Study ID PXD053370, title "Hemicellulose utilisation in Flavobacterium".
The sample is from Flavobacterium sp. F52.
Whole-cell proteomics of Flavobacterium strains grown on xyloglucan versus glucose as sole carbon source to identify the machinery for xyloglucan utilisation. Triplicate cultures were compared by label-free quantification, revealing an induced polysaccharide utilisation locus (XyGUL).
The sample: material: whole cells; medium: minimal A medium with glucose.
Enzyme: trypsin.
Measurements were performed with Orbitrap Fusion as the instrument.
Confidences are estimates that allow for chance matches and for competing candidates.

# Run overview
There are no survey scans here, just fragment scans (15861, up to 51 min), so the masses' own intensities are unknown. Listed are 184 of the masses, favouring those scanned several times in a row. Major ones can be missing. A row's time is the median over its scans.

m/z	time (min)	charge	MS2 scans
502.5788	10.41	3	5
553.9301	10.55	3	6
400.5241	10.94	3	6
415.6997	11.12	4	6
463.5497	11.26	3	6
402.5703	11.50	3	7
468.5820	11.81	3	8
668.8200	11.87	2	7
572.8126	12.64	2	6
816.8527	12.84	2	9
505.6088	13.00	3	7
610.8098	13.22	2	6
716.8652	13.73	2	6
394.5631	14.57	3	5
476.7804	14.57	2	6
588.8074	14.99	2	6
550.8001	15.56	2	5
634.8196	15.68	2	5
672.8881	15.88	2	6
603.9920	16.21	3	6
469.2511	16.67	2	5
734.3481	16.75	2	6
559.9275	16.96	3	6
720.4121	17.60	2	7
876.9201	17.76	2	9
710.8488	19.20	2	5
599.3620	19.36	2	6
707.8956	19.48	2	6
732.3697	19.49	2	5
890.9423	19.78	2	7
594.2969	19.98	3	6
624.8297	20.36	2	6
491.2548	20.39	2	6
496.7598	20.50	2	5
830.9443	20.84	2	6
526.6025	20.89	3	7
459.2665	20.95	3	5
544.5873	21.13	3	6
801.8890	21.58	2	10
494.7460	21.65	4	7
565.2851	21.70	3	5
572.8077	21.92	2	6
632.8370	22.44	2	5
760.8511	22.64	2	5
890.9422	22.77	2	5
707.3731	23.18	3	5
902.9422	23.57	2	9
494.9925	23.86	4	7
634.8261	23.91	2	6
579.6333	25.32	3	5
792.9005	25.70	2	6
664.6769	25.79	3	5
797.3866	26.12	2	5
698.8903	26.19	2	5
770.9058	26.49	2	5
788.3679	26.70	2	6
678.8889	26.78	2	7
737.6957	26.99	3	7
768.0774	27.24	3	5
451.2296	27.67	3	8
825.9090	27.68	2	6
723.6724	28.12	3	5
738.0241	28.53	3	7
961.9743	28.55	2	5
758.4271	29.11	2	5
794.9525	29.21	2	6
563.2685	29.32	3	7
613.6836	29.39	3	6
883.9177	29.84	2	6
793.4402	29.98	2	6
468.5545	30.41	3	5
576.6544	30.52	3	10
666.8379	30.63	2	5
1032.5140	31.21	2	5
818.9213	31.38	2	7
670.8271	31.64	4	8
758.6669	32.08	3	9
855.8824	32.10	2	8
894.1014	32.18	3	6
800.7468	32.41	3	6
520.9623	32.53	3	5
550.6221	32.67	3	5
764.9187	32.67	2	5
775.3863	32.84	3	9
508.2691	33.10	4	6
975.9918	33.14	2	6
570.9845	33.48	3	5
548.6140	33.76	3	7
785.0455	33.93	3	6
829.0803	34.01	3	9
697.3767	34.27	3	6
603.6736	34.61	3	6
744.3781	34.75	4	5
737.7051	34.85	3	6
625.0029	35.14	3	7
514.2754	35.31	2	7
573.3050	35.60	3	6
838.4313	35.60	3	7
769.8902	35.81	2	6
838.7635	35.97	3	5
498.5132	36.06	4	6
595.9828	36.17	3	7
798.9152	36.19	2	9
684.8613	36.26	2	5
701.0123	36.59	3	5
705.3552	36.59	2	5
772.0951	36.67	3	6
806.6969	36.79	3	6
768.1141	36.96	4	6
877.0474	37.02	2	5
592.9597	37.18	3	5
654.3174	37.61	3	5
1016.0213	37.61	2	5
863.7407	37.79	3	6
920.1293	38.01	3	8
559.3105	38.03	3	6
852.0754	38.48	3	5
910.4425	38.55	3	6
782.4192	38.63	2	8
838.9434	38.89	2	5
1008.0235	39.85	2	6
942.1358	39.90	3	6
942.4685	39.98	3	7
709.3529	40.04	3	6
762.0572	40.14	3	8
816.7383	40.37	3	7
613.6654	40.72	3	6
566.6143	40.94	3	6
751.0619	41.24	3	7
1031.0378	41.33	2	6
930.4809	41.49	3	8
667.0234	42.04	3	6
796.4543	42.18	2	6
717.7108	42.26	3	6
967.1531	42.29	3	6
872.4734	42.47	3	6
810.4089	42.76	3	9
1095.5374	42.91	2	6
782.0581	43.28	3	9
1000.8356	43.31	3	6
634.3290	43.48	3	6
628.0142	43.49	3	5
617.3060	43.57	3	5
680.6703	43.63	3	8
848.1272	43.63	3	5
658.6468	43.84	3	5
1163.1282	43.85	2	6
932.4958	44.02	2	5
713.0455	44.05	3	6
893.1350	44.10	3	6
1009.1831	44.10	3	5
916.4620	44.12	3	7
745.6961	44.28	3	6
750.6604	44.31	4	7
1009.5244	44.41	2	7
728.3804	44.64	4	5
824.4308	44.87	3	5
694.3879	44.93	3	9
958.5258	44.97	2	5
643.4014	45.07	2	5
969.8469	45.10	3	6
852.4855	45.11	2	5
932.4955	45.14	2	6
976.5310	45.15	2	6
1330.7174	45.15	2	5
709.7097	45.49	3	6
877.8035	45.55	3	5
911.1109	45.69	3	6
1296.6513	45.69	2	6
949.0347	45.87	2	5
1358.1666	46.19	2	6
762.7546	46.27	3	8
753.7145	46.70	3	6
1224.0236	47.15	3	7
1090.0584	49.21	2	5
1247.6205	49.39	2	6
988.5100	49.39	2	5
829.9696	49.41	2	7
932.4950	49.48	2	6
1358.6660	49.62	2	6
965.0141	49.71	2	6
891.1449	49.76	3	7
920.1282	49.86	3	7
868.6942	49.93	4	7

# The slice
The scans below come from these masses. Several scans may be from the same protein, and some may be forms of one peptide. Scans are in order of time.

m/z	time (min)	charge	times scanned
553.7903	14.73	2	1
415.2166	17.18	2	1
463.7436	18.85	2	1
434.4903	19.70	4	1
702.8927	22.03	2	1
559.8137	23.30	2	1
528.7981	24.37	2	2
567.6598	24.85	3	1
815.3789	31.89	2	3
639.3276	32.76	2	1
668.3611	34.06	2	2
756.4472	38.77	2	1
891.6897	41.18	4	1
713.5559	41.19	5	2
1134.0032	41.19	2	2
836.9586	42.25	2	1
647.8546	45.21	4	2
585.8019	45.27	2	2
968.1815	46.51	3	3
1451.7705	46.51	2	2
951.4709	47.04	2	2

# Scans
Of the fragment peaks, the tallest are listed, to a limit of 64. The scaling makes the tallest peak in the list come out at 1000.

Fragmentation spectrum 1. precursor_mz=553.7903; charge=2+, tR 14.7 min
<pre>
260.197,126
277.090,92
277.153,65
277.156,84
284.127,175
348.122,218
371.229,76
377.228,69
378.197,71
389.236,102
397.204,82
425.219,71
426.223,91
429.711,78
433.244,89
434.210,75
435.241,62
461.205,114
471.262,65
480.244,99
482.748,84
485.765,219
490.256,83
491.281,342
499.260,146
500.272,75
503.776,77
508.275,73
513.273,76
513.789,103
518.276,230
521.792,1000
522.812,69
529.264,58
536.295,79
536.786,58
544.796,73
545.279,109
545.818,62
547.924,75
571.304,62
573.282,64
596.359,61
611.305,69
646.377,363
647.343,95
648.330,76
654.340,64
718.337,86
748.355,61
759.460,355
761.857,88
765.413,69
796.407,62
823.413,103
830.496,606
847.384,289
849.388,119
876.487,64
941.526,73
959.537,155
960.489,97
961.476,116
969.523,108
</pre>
Fragment assignments:
260.20 y2 +LK
389.24 y3 +E
518.28 y4 +E
646.38 y5 +K
759.46 y6 +L
830.50 y7 +A
959.54 y8 +E
277.09 b2 +M[Oxidation]E
348.12 b3 +A
461.21 b4 +L
718.34 b6 +KE
847.38 b7 +E
371.23 y3-H2O
500.27 y4-H2O
941.53 y8-H2O
471.26 y8-H2O^2
654.34 b6-CH4SO
521.79 precursor-CH4SO^2
545.28 precursor-NH3^2
Putative peptide: M[Oxidation]EALKEELK
Certainty: 0.99
Not ruled out: none close
Source protein: Acyl carrier protein (acpP_3, A0A1G5BTA0, Flavobacterium anhuiense)

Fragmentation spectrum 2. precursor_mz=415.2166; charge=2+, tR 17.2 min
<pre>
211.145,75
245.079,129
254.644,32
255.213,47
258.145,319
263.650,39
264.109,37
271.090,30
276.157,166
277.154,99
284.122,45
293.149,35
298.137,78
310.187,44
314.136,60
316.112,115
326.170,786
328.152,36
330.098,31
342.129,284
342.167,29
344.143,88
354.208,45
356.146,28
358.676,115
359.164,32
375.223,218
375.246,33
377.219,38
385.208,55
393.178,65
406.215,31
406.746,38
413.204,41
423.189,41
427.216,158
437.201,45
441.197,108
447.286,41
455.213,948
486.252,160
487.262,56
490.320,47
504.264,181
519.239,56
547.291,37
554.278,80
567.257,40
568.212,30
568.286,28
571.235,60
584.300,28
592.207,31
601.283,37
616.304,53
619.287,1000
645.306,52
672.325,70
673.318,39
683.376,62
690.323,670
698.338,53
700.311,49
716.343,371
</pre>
Fragment assignments:
375.22 y3 +LDK
619.29 y5 +ED
716.34 y6 +P
358.68 y6^2
211.15 b2 +LP
455.21 b4 +ED
601.28 y5-H2O
698.34 y6-H2O
437.20 b4-H2O
427.22 a4
406.22 precursor-H2O^2
342.13 int(PED)
344.14 int(DLD)
Putative peptide: LPEDLDK
Certainty: 0.75
Not ruled out: LPDELDK [0.10]
These differ by one swap of neighbours.

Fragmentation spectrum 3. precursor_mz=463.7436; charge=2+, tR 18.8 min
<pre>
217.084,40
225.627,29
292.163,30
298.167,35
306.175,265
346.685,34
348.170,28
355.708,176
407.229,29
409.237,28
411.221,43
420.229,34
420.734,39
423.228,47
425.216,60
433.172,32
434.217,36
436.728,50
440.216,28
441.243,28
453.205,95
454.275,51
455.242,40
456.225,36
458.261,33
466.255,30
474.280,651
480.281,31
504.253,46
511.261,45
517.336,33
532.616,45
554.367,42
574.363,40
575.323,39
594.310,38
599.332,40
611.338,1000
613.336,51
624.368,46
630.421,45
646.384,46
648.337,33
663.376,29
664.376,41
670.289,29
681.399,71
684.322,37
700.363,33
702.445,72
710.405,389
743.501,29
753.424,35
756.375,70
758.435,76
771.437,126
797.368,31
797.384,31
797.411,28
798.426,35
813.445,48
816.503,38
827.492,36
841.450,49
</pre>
Fragment assignments:
474.28 y3 +WIR
611.34 y4 +H
306.18 y4^2
710.41 y5 +V
355.71 y5^2
420.23 y6^2 +E
217.08 b2 +SE
453.21 b4 +VH
594.31 y4-NH3
411.22 y6-H2O^2
425.22 a4
Putative peptide: SEVHWIR
Certainty: 0.90
Not ruled out: none close
Source protein: tRNA-specific 2-thiouridylase MnmA (mnmA, A0ABN0DNL8, Flavobacterium anhuiense)

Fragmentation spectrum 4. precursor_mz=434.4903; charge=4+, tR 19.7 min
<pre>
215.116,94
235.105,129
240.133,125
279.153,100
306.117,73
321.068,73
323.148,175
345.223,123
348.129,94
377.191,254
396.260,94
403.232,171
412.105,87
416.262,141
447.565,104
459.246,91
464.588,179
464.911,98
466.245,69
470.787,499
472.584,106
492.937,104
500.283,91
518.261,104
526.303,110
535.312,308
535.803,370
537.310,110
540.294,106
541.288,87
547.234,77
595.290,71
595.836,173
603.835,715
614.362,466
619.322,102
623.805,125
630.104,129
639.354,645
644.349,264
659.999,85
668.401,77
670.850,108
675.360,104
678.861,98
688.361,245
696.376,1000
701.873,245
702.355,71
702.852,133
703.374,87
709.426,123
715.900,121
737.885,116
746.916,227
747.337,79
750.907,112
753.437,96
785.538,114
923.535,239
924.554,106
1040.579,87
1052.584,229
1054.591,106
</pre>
Fragment assignments:
416.26 y4
614.36 y6 +PT
470.79 y9^2 +AVR
535.31 y10^2 +E
603.84 y11^2 +H
639.35 y12^2 +A
696.38 y13^2 +N
464.59 y13^3
541.29 y15^3 +MV
500.28 y5-NH3
753.44 y7-NH3
923.54 y9-NH3
1052.58 y10-NH3
526.30 y10-H2O^2
323.15 int(NAH)
Putative peptide: IMVNAHEAVRPTGIAR
Certainty: 0.99
Not ruled out: none close
Source protein: Glycosyl-hydrolase 97 C-terminal, oligomerisation (SAMN02927916_0531, A0ABY0L7G3, Flavobacterium anhuiense)

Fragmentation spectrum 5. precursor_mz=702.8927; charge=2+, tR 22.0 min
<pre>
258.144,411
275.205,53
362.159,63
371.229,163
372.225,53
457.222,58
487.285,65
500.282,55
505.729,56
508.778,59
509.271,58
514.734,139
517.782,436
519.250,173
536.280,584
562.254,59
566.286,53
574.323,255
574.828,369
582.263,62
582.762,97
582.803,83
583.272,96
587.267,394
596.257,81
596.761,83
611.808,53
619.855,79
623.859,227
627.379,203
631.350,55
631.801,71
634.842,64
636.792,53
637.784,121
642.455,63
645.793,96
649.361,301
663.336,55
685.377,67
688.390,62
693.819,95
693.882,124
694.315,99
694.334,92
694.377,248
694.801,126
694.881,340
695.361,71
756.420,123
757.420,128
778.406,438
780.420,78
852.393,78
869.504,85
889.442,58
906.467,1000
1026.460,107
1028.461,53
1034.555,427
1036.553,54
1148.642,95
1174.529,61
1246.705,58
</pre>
Fragment assignments:
536.28 y4
649.36 y5 +I
778.41 y6 +E
906.47 y7 +Q
1034.56 y8 +K
517.78 y8^2
574.32 y9^2 +I
1246.71 y10 +V
623.86 y10^2
258.14 b3 +SAV
371.23 b4 +I
627.38 b6 +KQ
756.42 b7 +E
869.50 b8 +I
519.25 y4-NH3
631.35 y5-H2O
889.44 y7-NH3
508.78 y8-H2O^2
509.27 y8-NH3^2
693.88 precursor-H2O^2
694.38 precursor-NH3^2
694.88 precursor-NH3^2 isotope
Putative peptide: SAVIKQEIPTYR
Certainty: 0.99
Not ruled out: none close
Source protein: Isomerase YddE (yddE, A0AAC9CZ42, Flavobacterium anhuiense)

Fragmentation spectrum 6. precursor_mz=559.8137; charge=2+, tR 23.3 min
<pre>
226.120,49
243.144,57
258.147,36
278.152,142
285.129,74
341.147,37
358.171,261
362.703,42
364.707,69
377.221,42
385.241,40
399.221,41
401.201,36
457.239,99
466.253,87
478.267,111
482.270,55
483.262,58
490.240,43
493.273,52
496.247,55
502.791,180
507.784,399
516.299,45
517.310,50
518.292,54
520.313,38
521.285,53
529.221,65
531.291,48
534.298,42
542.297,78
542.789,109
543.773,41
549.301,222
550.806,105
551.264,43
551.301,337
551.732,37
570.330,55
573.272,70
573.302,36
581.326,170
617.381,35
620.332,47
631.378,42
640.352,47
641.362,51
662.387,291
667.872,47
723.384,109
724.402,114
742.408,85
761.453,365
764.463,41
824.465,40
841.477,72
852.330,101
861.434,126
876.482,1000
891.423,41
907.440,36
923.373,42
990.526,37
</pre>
Fragment assignments:
278.15 y2 +MK
377.22 y3 +V
478.27 y4 +T
549.30 y5 +A
662.39 y6 +L
761.45 y7 +V
876.48 y8 +D
502.79 y9^2 +K
243.14 b2 +NK
358.17 b3 +D
457.24 b4 +V
570.33 b5 +L
641.36 b6 +A
742.41 b7 +T
841.48 b8 +V
531.29 y5-H2O
226.12 b2-NH3
341.15 b3-NH3
724.40 b7-H2O
362.70 b7-H2O^2
550.81 precursor-H2O^2
551.30 precursor-NH3^2
385.24 int(VLAT)
399.22 int(DVLA)
Putative peptide: NKDVLATVMK
Certainty: 0.99
Not ruled out: none close
Source protein: Aminotransferase (aspC, A0AAC9CWV9, Flavobacterium anhuiense)

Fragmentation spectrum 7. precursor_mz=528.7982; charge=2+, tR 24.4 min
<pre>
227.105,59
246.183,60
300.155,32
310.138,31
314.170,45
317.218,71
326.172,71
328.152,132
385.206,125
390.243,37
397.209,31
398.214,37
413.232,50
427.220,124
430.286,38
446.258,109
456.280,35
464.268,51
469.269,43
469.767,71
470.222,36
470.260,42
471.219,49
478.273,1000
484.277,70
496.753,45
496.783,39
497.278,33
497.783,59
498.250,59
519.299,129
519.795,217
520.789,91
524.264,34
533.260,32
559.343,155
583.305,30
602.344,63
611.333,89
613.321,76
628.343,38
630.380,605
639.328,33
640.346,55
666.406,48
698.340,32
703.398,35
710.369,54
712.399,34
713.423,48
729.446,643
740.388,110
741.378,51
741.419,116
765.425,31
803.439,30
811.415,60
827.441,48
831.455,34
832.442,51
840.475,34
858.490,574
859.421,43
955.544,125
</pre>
Fragment assignments:
246.18 y2 +VK
317.22 y3 +A
446.26 y4 +E
559.34 y5 +I
630.38 y6 +A
729.45 y7 +V
858.49 y8 +E
955.54 y9 +P
478.27 y9^2
328.15 b3 +TPE
427.22 b4 +V
498.25 b5 +A
611.33 b6 +I
740.39 b7 +E
811.42 b8 +A
840.48 y8-H2O
469.27 y9-H2O^2
469.77 y9-NH3^2
310.14 b3-H2O
300.16 a3
470.26 a5
519.80 precursor-H2O^2
314.17 int(AIE)
326.17 int(PEV)
385.21 int(AIEA)
397.21 int(PEVA)
639.33 int(PEVAIE)
Putative peptide: TPEVAIEAVK
Certainty: 0.99
Not ruled out: none close
Source protein: Aminotransferase (aspC, A0AAC9CWV9, Flavobacterium anhuiense)

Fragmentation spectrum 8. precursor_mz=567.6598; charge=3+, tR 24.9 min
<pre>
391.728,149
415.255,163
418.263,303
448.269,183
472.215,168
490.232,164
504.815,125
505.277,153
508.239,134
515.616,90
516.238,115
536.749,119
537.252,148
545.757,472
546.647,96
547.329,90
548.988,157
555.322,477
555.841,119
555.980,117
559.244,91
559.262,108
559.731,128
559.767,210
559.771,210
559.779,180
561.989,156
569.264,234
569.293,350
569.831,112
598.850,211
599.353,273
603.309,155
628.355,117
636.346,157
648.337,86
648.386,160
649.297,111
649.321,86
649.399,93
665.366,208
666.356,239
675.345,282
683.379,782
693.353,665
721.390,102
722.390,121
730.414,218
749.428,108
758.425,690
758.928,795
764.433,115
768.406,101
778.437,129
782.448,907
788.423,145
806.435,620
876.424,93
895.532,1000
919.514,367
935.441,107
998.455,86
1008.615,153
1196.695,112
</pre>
Fragment assignments:
418.26 y4
555.32 y5 +H
683.38 y6 +Q
782.45 y7 +V
391.73 y7^2
895.53 y8 +L
448.27 y8^2
1008.62 y9 +I
504.82 y9^2
1196.70 y11 +ST
598.85 y11^2
648.39 y12^2 +V
758.43 y14^2 +GY
505.28 b5
693.35 b7 +ST
806.44 b8 +I
919.51 b9 +L
721.39 b14^2
665.37 y6-H2O
666.36 y6-NH3
764.43 y7-H2O
749.43 y14-H2O^2
675.35 b7-H2O
788.42 b8-H2O
778.44 a8
561.99 precursor-NH3^3
415.26 int(STIL)
599.35 y11^2 isotope
758.93 y14^2 isotope
Putative peptide: GKGYVSTILVQHGTLK
Certainty: 0.99
Not ruled out: none close

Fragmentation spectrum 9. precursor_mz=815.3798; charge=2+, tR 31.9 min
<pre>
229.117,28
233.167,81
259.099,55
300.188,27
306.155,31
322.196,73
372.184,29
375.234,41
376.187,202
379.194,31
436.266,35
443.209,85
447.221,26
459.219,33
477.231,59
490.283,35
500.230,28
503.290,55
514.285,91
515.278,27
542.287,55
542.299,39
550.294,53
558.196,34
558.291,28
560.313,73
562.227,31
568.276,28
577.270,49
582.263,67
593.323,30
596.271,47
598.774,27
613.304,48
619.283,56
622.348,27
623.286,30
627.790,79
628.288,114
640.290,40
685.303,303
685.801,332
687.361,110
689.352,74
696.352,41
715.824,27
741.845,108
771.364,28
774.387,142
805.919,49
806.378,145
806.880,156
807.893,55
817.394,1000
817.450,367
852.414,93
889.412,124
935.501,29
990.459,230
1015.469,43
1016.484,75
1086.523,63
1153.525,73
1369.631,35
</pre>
Fragment assignments:
550.29 y4
687.36 y5 +H
774.39 y6 +S
889.41 y7 +D
990.46 y8 +T
1153.53 y9 +Y
577.27 y9^2
627.79 y10^2 +T
685.30 y11^2 +D
741.85 y12^2 +I
376.19 b3 +FID
477.23 b4 +T
640.29 b5 +Y
619.28 y10-NH3^2
459.22 b4-H2O
233.17 a2
806.38 precursor-H2O^2
806.88 precursor-NH3^2
628.29 y10^2 isotope
685.80 y11^2 isotope
Putative peptide: FIDTYTDSHDIFR
Certainty: 0.99
Not ruled out: none close
Source protein: Acyl carrier protein phosphodiesterase (SAMN02927916_0115, A0ABY0M539, Flavobacterium anhuiense)

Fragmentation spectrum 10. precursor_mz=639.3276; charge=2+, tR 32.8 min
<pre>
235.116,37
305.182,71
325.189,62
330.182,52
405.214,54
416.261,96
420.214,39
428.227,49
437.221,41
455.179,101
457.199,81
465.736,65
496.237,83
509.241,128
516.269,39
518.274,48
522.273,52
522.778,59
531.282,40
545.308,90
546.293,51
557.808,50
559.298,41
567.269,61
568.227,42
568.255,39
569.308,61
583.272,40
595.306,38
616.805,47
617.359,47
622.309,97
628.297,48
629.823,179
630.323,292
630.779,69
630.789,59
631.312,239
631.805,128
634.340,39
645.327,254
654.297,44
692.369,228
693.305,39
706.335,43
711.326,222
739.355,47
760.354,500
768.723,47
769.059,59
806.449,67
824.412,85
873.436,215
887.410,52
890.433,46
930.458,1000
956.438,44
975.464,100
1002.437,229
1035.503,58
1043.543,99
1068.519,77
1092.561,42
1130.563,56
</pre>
Fragment assignments:
416.26 y3 +IQR
531.28 y4 +D
645.33 y5 +N
760.35 y6 +D
873.44 y7 +L
437.22 y7^2
930.46 y8 +G
465.74 y8^2
1043.54 y9 +I
522.27 y9^2
1130.56 y10 +S
405.21 b4
975.46 b9
628.30 y5-NH3
330.18 b3-H2O
630.32 precursor-H2O^2
522.78 y9^2 isotope
Putative peptide: FSIGLDNDIQR
Certainty: 0.99
Not ruled out: none close
Source protein: Cystathionine gamma-lyase (mccB, A0AAC9CZ06, Flavobacterium anhuiense)

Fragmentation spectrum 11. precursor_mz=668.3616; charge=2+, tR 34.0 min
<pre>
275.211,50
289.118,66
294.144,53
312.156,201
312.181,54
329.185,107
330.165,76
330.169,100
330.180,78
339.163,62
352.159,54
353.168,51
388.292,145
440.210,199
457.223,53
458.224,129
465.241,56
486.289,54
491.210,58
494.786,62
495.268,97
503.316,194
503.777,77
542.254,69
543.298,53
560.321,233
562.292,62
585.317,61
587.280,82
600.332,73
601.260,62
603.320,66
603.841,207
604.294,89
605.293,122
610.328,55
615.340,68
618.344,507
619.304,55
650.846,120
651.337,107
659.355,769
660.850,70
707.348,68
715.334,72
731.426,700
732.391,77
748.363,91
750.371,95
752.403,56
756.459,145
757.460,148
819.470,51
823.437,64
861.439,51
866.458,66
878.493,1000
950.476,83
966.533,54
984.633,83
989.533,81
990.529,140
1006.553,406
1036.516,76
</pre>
Fragment assignments:
275.21 y2 +KK
388.29 y3 +L
503.32 y4 +D
618.34 y5 +D
731.43 y6 +L
878.49 y7 +F
1006.55 y8 +Q
503.78 y8^2
560.32 y9^2 +L
603.84 y10^2 +S
330.17 b3 +ESL
458.22 b4 +Q
605.29 b5 +F
486.29 y4-NH3
600.33 y5-H2O
989.53 y8-NH3
495.27 y8-NH3^2
312.16 b3-H2O
440.21 b4-H2O
587.28 b5-H2O
659.36 precursor-H2O^2
491.21 int(FLDD)
Putative peptide: ESLQFLDDLKK
Certainty: 0.99
Not ruled out: none close
Source protein: DUF2461 domain containing protein (NU08_4244, A0A444VSZ8, Flavobacterium anhuiense)

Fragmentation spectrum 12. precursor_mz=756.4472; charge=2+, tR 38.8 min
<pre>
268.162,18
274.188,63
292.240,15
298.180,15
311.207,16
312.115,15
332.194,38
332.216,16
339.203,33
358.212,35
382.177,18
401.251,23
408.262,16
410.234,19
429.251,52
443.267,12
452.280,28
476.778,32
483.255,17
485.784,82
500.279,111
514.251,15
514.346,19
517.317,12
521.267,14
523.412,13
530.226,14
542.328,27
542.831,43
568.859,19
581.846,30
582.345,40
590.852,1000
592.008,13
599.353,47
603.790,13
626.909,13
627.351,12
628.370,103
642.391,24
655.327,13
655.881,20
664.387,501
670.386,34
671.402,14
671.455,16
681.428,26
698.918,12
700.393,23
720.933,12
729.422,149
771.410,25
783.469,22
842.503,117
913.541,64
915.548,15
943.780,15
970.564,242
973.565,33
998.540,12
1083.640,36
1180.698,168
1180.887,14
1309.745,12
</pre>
Fragment assignments:
274.19 y2 +VR
500.28 y4 +PE
628.37 y5 +K
729.42 y6 +T
842.50 y7 +L
913.54 y8 +A
970.56 y9 +G
485.78 y9^2
1083.64 y10 +I
1180.70 y11 +P
590.85 y11^2
664.39 y12^2 +F
720.93 y13^2 +L
332.19 b3 +ALF
429.25 b4 +P
542.33 b5 +I
599.35 b6 +G
670.39 b7 +A
783.47 b8 +L
483.26 y4-NH3
476.78 y9-H2O^2
581.85 y11-H2O^2
582.35 y11-NH3^2
1309.75 y12-H2O
655.88 y12-NH3^2
401.25 a4
642.39 a7
268.16 int(PIG)
339.20 int(PIGA)
358.21 int(LFP)
452.28 int(PIGAL)
Putative peptide: ALFPIGALTKPEVR
Certainty: 0.99
Not ruled out: none close
Source protein: tRNA-specific 2-thiouridylase MnmA (mnmA, A0ABN0DNL8, Flavobacterium anhuiense)

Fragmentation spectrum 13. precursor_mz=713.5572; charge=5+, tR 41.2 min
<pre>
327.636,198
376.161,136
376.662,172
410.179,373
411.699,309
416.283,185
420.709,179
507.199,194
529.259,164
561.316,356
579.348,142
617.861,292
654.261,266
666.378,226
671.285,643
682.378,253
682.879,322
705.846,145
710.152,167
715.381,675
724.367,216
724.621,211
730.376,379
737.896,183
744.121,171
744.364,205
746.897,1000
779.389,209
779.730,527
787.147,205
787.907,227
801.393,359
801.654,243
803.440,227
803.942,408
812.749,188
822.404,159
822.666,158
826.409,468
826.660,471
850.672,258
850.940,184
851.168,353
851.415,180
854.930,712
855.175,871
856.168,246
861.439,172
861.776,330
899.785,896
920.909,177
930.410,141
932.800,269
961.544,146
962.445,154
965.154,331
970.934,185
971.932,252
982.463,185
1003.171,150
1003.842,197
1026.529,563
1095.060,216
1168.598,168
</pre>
Fragment assignments:
416.28 y4
579.35 y5 +Y
666.38 y6 +S
561.32 y10^2
617.86 y11^2 +I
682.38 y12^2 +E
746.90 y13^2 +E
803.44 y14^2 +L
1026.53 y20^2
1095.06 y21^2 +H
730.38 y21^3
1168.60 y22^2 +F
779.39 y22^3
861.44 y24^3 +FV
899.79 y25^3 +D
932.80 y26^3 +V
965.15 y27^3 +P
1003.17 y28^3 +N
671.29 b6
737.90 y13-H2O^2
654.26 b6-NH3
327.64 b6-NH3^2
376.16 b7-NH3^2
920.91 b18-NH3^2
970.93 b19-H2O^2
710.15 precursor-NH3^5
410.18 int(NTGH)
682.88 y12^2 isotope
779.73 y22^3 isotope
803.94 y14^2 isotope
861.78 y24^3 isotope
Putative peptide: FNTGHNPVDFVFHGGSGSTLEEIREGISYGVIK
Certainty: 0.99
Not ruled out: none close

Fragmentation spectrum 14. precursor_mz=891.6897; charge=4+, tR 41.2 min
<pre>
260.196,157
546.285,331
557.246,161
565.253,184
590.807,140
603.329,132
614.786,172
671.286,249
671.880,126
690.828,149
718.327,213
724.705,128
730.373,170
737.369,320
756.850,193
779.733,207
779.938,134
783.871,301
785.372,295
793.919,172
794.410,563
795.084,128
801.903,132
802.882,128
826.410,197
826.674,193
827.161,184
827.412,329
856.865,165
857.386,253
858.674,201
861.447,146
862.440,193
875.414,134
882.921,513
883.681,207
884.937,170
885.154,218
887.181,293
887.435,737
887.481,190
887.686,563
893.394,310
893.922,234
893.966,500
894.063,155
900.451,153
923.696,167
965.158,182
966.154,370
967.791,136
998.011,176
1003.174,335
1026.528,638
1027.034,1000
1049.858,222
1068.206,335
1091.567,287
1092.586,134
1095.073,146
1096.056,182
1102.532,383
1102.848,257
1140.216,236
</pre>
The same neutral mass as scan 13, in a different charge state and at about the same time. Shared peaks include scan 13's b6, y20^2, y21^2, y21^3, y24^3, y27^3 and y28^3.
Fragment assignments:
260.20 y2 +IK
998.01 y19^2
1026.53 y20^2 +G
1095.07 y21^2 +H
730.37 y21^3
861.45 y24^3 +FVF
965.16 y27^3 +PVD
1003.17 y28^3 +N
826.41 y31^4 +TGH
557.25 b5
671.29 b6 +N
565.25 b10^2
614.79 b11^2 +V
756.85 b13^2 +FH
785.37 b14^2 +G
857.39 b16^2 +GS
887.18 precursor-H2O^4
887.44 precursor-NH3^4
887.69 precursor-NH3^4 isotope
1027.03 y20^2 isotope
Putative peptide: FNTGHNPVDFVFHGGSGSTLEEIREGISYGVIK
Certainty: 0.90
Not ruled out: none close

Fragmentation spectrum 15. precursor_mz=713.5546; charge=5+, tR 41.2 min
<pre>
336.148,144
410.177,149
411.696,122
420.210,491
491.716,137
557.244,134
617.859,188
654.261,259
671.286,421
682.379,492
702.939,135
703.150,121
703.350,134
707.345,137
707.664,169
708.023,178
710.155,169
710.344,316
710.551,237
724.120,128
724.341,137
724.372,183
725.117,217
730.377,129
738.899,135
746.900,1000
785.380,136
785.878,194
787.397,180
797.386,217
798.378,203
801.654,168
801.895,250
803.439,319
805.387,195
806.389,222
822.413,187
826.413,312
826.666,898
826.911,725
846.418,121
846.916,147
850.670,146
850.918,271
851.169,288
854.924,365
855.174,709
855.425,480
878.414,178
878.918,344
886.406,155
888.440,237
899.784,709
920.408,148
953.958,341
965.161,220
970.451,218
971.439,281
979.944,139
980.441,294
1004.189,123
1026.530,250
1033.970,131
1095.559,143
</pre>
Same neutral mass as scan 14, in a different charge state and at about the same time. Shared peaks include that scan's b5, b6, y20^2, y21^3 and y27^3.
Fragment assignments:
617.86 y11^2
682.38 y12^2 +E
746.90 y13^2 +E
803.44 y14^2 +L
1026.53 y20^2
730.38 y21^3 +H
899.78 y25^3
965.16 y27^3 +PV
557.24 b5
671.29 b6 +N
336.15 b6^2
491.72 b9^2 +PVD
979.94 b19^2
654.26 b6-NH3
920.41 b18-H2O^2
710.16 precursor-NH3^5
410.18 int(NTGH)
980.44 b19^2 isotope
Putative peptide: FNTGHNPVDFVFHGGSGSTLEEIREGISYGVIK
Certainty: 0.90
Not ruled out: none close

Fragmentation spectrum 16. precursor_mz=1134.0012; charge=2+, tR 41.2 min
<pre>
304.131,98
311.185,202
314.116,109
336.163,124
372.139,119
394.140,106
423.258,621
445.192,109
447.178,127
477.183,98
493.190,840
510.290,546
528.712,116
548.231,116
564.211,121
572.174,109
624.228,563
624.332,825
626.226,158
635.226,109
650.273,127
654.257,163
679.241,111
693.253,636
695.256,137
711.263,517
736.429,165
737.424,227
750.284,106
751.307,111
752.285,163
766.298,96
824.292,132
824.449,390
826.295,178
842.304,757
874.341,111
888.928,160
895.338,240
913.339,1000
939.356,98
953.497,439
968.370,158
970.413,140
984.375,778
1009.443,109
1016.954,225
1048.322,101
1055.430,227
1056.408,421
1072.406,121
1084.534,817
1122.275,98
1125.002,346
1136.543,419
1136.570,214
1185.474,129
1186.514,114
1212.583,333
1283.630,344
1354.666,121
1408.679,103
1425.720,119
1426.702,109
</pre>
Fragment assignments:
423.26 y3 +LYK
510.29 y4 +S
624.33 y5 +N
737.42 y6 +L
824.45 y7 +S
953.50 y8 +E
1084.53 y9 +M
1212.58 y10 +Q
1283.63 y11 +A
1354.67 y12 +A
1425.72 y13 +A
1016.95 y18^2
493.19 b4
624.23 b5 +M
711.26 b6 +S
842.30 b7 +M
913.34 b8 +A
984.38 b9 +A
1055.43 b10 +A
1408.68 y13-NH3
693.25 b6-H2O
824.29 b7-H2O
895.34 b8-H2O
1125.00 precursor-H2O^2
Putative peptide: YAEEMSMAAAQMESLNSLYK
Certainty: 0.99
Not ruled out: none close

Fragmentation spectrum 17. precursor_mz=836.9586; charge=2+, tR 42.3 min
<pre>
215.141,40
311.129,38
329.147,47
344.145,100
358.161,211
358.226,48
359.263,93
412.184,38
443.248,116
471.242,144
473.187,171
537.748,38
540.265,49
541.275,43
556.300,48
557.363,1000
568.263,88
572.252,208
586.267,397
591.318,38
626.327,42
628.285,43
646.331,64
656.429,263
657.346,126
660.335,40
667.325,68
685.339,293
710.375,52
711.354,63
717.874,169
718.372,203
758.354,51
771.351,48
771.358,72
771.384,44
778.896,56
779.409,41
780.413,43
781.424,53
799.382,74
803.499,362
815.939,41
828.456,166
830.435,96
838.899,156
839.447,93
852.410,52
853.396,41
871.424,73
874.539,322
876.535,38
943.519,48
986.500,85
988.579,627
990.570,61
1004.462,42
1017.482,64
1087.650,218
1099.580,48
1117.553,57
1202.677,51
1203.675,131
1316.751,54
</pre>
Fragment assignments:
359.26 y3 +IVK
557.36 y5 +PT
656.43 y6 +V
803.50 y7 +F
874.54 y8 +A
988.58 y9 +N
1087.65 y10 +V
1202.68 y11 +D
780.41 y14^2 +EDL
358.16 b3 +IED
471.24 b4 +L
586.27 b5 +D
685.34 b6 +V
799.38 b7 +N
1017.48 b9 +AF
568.26 b5-H2O
667.33 b6-H2O
852.41 b8-H2O
853.40 b8-NH3
215.14 a2
443.25 a4
657.35 a6
771.38 a7
828.46 precursor-NH3^2
329.15 int(DVN)
344.15 int(DLD)
473.19 int(EDLD)
Putative peptide: IEDLDVNAFVPTIVK
Certainty: 0.99
Not ruled out: none close
Source protein: Isomerase YddE (yddE, A0AAC9CZ42, Flavobacterium anhuiense)

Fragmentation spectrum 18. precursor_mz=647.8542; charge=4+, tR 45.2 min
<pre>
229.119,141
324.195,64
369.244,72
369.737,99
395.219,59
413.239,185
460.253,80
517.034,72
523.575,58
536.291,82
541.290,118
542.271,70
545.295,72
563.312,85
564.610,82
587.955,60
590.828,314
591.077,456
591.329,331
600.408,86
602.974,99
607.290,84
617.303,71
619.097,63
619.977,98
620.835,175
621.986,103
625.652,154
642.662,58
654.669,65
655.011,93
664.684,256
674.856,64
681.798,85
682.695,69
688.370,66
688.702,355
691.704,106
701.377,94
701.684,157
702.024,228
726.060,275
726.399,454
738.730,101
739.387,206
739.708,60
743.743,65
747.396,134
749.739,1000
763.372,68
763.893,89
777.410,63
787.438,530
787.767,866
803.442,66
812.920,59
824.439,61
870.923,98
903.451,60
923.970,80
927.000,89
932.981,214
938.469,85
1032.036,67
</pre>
Fragment assignments:
600.41 y5
369.24 y6^2 +H
803.44 y13^2
621.99 y15^3 +EE
664.68 y16^3 +K
1032.04 y17^2 +A
688.37 y17^3
726.06 y18^3 +L
749.74 y19^3 +A
787.44 y20^3 +L
590.83 y20^4
619.10 y21^4 +L
229.12 b2 +DL
413.24 b4 +LA
674.86 b12^2
812.92 b14^2 +FE
542.27 b14^3
701.68 b18^3
739.39 b19^3 +I
923.97 y15-NH3^2
324.20 b3-H2O
591.08 y20^4 isotope
591.33 y20^4 2nd isotope
702.02 b18^3 isotope
726.40 y18^3 isotope
787.77 y20^3 isotope
Putative peptide: DLLALAKEEIDHFEQVHNIIIK
Certainty: 0.99
Not ruled out: none close

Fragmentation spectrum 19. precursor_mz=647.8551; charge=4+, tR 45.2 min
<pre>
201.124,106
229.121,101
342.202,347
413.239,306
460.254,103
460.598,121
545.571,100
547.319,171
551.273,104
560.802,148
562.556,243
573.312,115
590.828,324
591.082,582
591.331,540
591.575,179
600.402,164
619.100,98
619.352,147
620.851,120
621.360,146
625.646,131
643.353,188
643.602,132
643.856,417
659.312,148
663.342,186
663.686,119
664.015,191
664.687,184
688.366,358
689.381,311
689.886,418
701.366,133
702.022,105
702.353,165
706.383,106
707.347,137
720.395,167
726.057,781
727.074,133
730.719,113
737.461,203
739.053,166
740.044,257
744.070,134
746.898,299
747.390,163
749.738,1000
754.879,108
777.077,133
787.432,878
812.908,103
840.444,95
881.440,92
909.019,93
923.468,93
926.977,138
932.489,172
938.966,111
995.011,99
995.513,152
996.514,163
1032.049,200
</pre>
The same precursor as scan 18 and at about the same time. Shared peaks include scan 18's y16^3, y17^2, y17^3, y18^3, y19^3, y20^3, y20^4 and y21^4.
Fragment assignments:
600.40 y5
737.46 y6 +H
547.32 y9^2 +EQV
620.85 y10^2 +F
689.38 y11^2 +H
746.90 y12^2 +D
932.49 y15^2 +EEI
996.51 y16^2 +K
664.69 y16^3
1032.05 y17^2 +A
688.37 y17^3
726.06 y18^3 +L
749.74 y19^3 +A
562.56 y19^4
787.43 y20^3 +L
590.83 y20^4
619.10 y21^4 +L
229.12 b2 +DL
342.20 b3 +L
413.24 b4 +A
812.91 b14^2
995.01 b17^2 +QVH
777.08 b20^3 +NII
923.47 y15-H2O^2
201.12 a2
643.35 precursor-H2O^4
643.60 precursor-NH3^4
591.08 y20^4 isotope
591.33 y20^4 2nd isotope
619.35 y21^4 isotope
689.89 y11^2 isotope
995.51 b17^2 isotope
Putative peptide: DLLALAKEEIDHFEQVHNIIIK
Certainty: 0.99
Not ruled out: none close

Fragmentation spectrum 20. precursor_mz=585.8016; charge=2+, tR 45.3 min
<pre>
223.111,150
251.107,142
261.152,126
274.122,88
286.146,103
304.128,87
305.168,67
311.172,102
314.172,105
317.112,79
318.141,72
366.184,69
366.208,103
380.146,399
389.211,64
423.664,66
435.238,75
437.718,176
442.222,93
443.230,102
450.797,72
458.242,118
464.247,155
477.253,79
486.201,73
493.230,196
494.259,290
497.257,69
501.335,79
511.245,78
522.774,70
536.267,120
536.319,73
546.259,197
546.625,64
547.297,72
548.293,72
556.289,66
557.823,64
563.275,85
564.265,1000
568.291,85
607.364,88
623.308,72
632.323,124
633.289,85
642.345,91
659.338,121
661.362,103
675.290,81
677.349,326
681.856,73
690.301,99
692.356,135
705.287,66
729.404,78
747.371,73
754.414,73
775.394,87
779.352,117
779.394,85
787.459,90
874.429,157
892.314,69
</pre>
Fragment assignments:
366.21 y3 +SFL
494.26 y4 +Q
251.11 b2 +SY
380.15 b3 +E
493.23 b4 +L
564.27 b5 +A
677.35 b6 +I
661.36 y6-NH3
546.26 b5-H2O
659.34 b6-H2O
874.43 b8-H2O
223.11 a2
314.17 int(ELA)
Putative peptide: SYELAIQSFL
Certainty: 0.99
Not ruled out: none close
Source protein: 3-dehydroquinate dehydratase (aroQ, A0A1G5JFZ9, Flavobacterium anhuiense)

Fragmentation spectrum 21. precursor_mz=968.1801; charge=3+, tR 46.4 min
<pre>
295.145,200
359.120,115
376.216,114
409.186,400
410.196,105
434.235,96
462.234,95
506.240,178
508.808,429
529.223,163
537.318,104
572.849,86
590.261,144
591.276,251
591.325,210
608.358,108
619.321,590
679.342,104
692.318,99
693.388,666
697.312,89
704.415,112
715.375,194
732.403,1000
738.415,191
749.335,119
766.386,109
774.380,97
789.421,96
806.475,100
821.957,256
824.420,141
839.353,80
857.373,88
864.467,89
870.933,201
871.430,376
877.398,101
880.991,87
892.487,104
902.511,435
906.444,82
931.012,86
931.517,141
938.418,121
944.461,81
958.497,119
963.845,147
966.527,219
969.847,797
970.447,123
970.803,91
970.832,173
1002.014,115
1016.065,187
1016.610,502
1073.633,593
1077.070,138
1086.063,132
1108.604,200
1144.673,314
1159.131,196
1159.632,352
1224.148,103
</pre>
Fragment assignments:
376.22 y3 +TQK
693.39 y6 +GFL
806.48 y7 +I
1016.61 y9 +PL
508.81 y9^2
1073.63 y10 +G
537.32 y10^2
1144.67 y11 +A
572.85 y11^2
608.36 y12^2 +A
821.96 y17^2
1086.06 y22^2
295.15 b2 +FF
409.19 b3 +N
506.24 b4 +P
619.32 b5 +I
732.40 b6 +I
789.42 b7 +G
902.51 b8 +I
1077.07 y22-H2O^2
715.38 b6-NH3
591.33 a5
704.42 a6
359.12 int(NED)
Putative peptide: FFNPIIGINEDPATGTAAGPLIGFLTQK
Certainty: 0.99
Not ruled out: none close
Source protein: Isomerase YddE (yddE, A0AAC9CZ42, Flavobacterium anhuiense)

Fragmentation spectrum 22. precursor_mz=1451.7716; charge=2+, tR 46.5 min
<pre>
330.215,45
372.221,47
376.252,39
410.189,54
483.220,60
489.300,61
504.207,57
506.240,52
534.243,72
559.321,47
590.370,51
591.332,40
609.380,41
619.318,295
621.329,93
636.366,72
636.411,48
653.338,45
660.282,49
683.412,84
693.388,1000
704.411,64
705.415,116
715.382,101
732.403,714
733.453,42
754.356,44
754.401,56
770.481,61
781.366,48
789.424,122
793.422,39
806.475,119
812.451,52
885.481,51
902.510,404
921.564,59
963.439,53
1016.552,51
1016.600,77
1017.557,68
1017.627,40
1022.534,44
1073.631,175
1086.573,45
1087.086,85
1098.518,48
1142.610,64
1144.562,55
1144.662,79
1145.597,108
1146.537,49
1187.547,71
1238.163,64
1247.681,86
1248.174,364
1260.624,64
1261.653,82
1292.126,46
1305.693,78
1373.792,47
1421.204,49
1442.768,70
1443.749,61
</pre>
The same neutral mass as scan 21, at another charge and at about the same time. The peaks in common include that scan's b6, b7, b8, y6, y7, y9, y10 and y11.
Fragment assignments:
489.30 y4
636.37 y5 +F
693.39 y6 +G
806.48 y7 +I
1016.60 y9 +PL
1073.63 y10 +G
1144.66 y11 +A
1373.79 y14 +GTA
1142.61 y23^2
1247.68 y25^2 +PI
506.24 b4
619.32 b5 +I
732.40 b6 +I
789.42 b7 +G
902.51 b8 +I
1016.55 b9 +N
1145.60 b10 +E
1260.62 b11 +D
715.38 b6-NH3
885.48 b8-NH3
704.41 a6
1442.77 precursor-H2O^2
Putative peptide: FFNPIIGINEDPATGTAAGPLIGFLTQK
Certainty: 0.99
Not ruled out: none close
Source protein: Isomerase YddE (yddE, A0AAC9CZ42, Flavobacterium anhuiense)

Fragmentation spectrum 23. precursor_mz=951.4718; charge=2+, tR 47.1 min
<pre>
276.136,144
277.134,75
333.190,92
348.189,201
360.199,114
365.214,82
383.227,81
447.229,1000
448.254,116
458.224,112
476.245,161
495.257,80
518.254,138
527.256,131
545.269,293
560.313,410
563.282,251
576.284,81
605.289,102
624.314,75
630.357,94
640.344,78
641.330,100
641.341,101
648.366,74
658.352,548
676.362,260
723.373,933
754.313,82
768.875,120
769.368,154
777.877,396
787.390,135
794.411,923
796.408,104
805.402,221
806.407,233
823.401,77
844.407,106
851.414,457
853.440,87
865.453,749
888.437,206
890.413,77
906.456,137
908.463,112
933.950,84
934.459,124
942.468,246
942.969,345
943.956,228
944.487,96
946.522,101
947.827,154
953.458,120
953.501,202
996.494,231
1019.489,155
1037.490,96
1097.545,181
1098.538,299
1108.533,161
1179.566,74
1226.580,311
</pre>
Fragment assignments:
360.20 y3 +ANR
447.23 y4 +S
560.31 y5 +I
723.37 y6 +Y
794.41 y7 +A
865.45 y8 +A
1037.49 b9
1108.53 b10 +A
1179.57 b11 +A
1019.49 b9-H2O
942.47 precursor-H2O^2
942.97 precursor-NH3^2
348.19 int(AYI)
458.22 int(QSIE)
476.25 int(IFQS)
Putative peptide: AIFQSIETM[Oxidation]AAYISANR
Certainty: 0.90
Not ruled out: none close
Source protein: Acyl carrier protein (acpP_3, A0A1G5BTA0, Flavobacterium anhuiense)

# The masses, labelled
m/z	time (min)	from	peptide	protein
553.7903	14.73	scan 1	M[Oxidation]EALKEELK	Acyl carrier protein (A0A1G5BTA0)
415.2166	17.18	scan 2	LPEDLDK (uncertain)	-
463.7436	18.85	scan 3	SEVHWIR	mnmA
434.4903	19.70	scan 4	IMVNAHEAVRPTGIAR	Glycosyl-hydrolase 97 C-terminal, oligomerisation (A0ABY0L7G3)
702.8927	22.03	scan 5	SAVIKQEIPTYR	yddE
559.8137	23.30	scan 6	NKDVLATVMK	aspC
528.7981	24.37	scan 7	TPEVAIEAVK	aspC
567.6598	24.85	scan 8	GKGYVSTILVQHGTLK	-
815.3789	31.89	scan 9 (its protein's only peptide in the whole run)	FIDTYTDSHDIFR	Acyl carrier protein phosphodiesterase (A0ABY0M539) (rests on one peptide)
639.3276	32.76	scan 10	FSIGLDNDIQR	mccB
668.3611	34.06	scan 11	ESLQFLDDLKK	DUF2461 domain containing protein (A0A444VSZ8)
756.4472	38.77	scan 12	ALFPIGALTKPEVR	mnmA
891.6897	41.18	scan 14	FNTGHNPVDFVFHGGSGSTLEEIREGISYGVIK	-
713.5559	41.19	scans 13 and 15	FNTGHNPVDFVFHGGSGSTLEEIREGISYGVIK	-
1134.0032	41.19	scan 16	YAEEMSMAAAQMESLNSLYK	-
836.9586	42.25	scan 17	IEDLDVNAFVPTIVK	yddE
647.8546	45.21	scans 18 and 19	DLLALAKEEIDHFEQVHNIIIK	-
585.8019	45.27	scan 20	SYELAIQSFL	aroQ
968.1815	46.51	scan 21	FFNPIIGINEDPATGTAAGPLIGFLTQK	yddE
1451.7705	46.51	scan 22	FFNPIIGINEDPATGTAAGPLIGFLTQK	yddE
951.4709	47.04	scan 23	AIFQSIETM[Oxidation]AAYISANR	Acyl carrier protein (A0A1G5BTA0)

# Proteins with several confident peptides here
- Scans 1 and 23: 2 peptides of Acyl carrier protein (acpP_3, A0A1G5BTA0, Flavobacterium anhuiense). These scans cover residues 1-9 and 67-83 of its 85 residues.
- Scans 3 and 12: 2 peptides of tRNA-specific 2-thiouridylase MnmA (mnmA, A0ABN0DNL8, Flavobacterium anhuiense). These scans cover residues 167-180 and 322-328 of its 395 residues.
- Scans 5, 17, 21 and 22: 3 peptides of Isomerase YddE (yddE, A0AAC9CZ42, Flavobacterium anhuiense). These scans cover residues 135-146, 155-169 and 225-252 of its 300 residues.
- Scans 6 and 7: 2 peptides of Aminotransferase (aspC, A0AAC9CWV9, Flavobacterium anhuiense). These scans cover residues 45-54 and 253-262 of its 398 residues.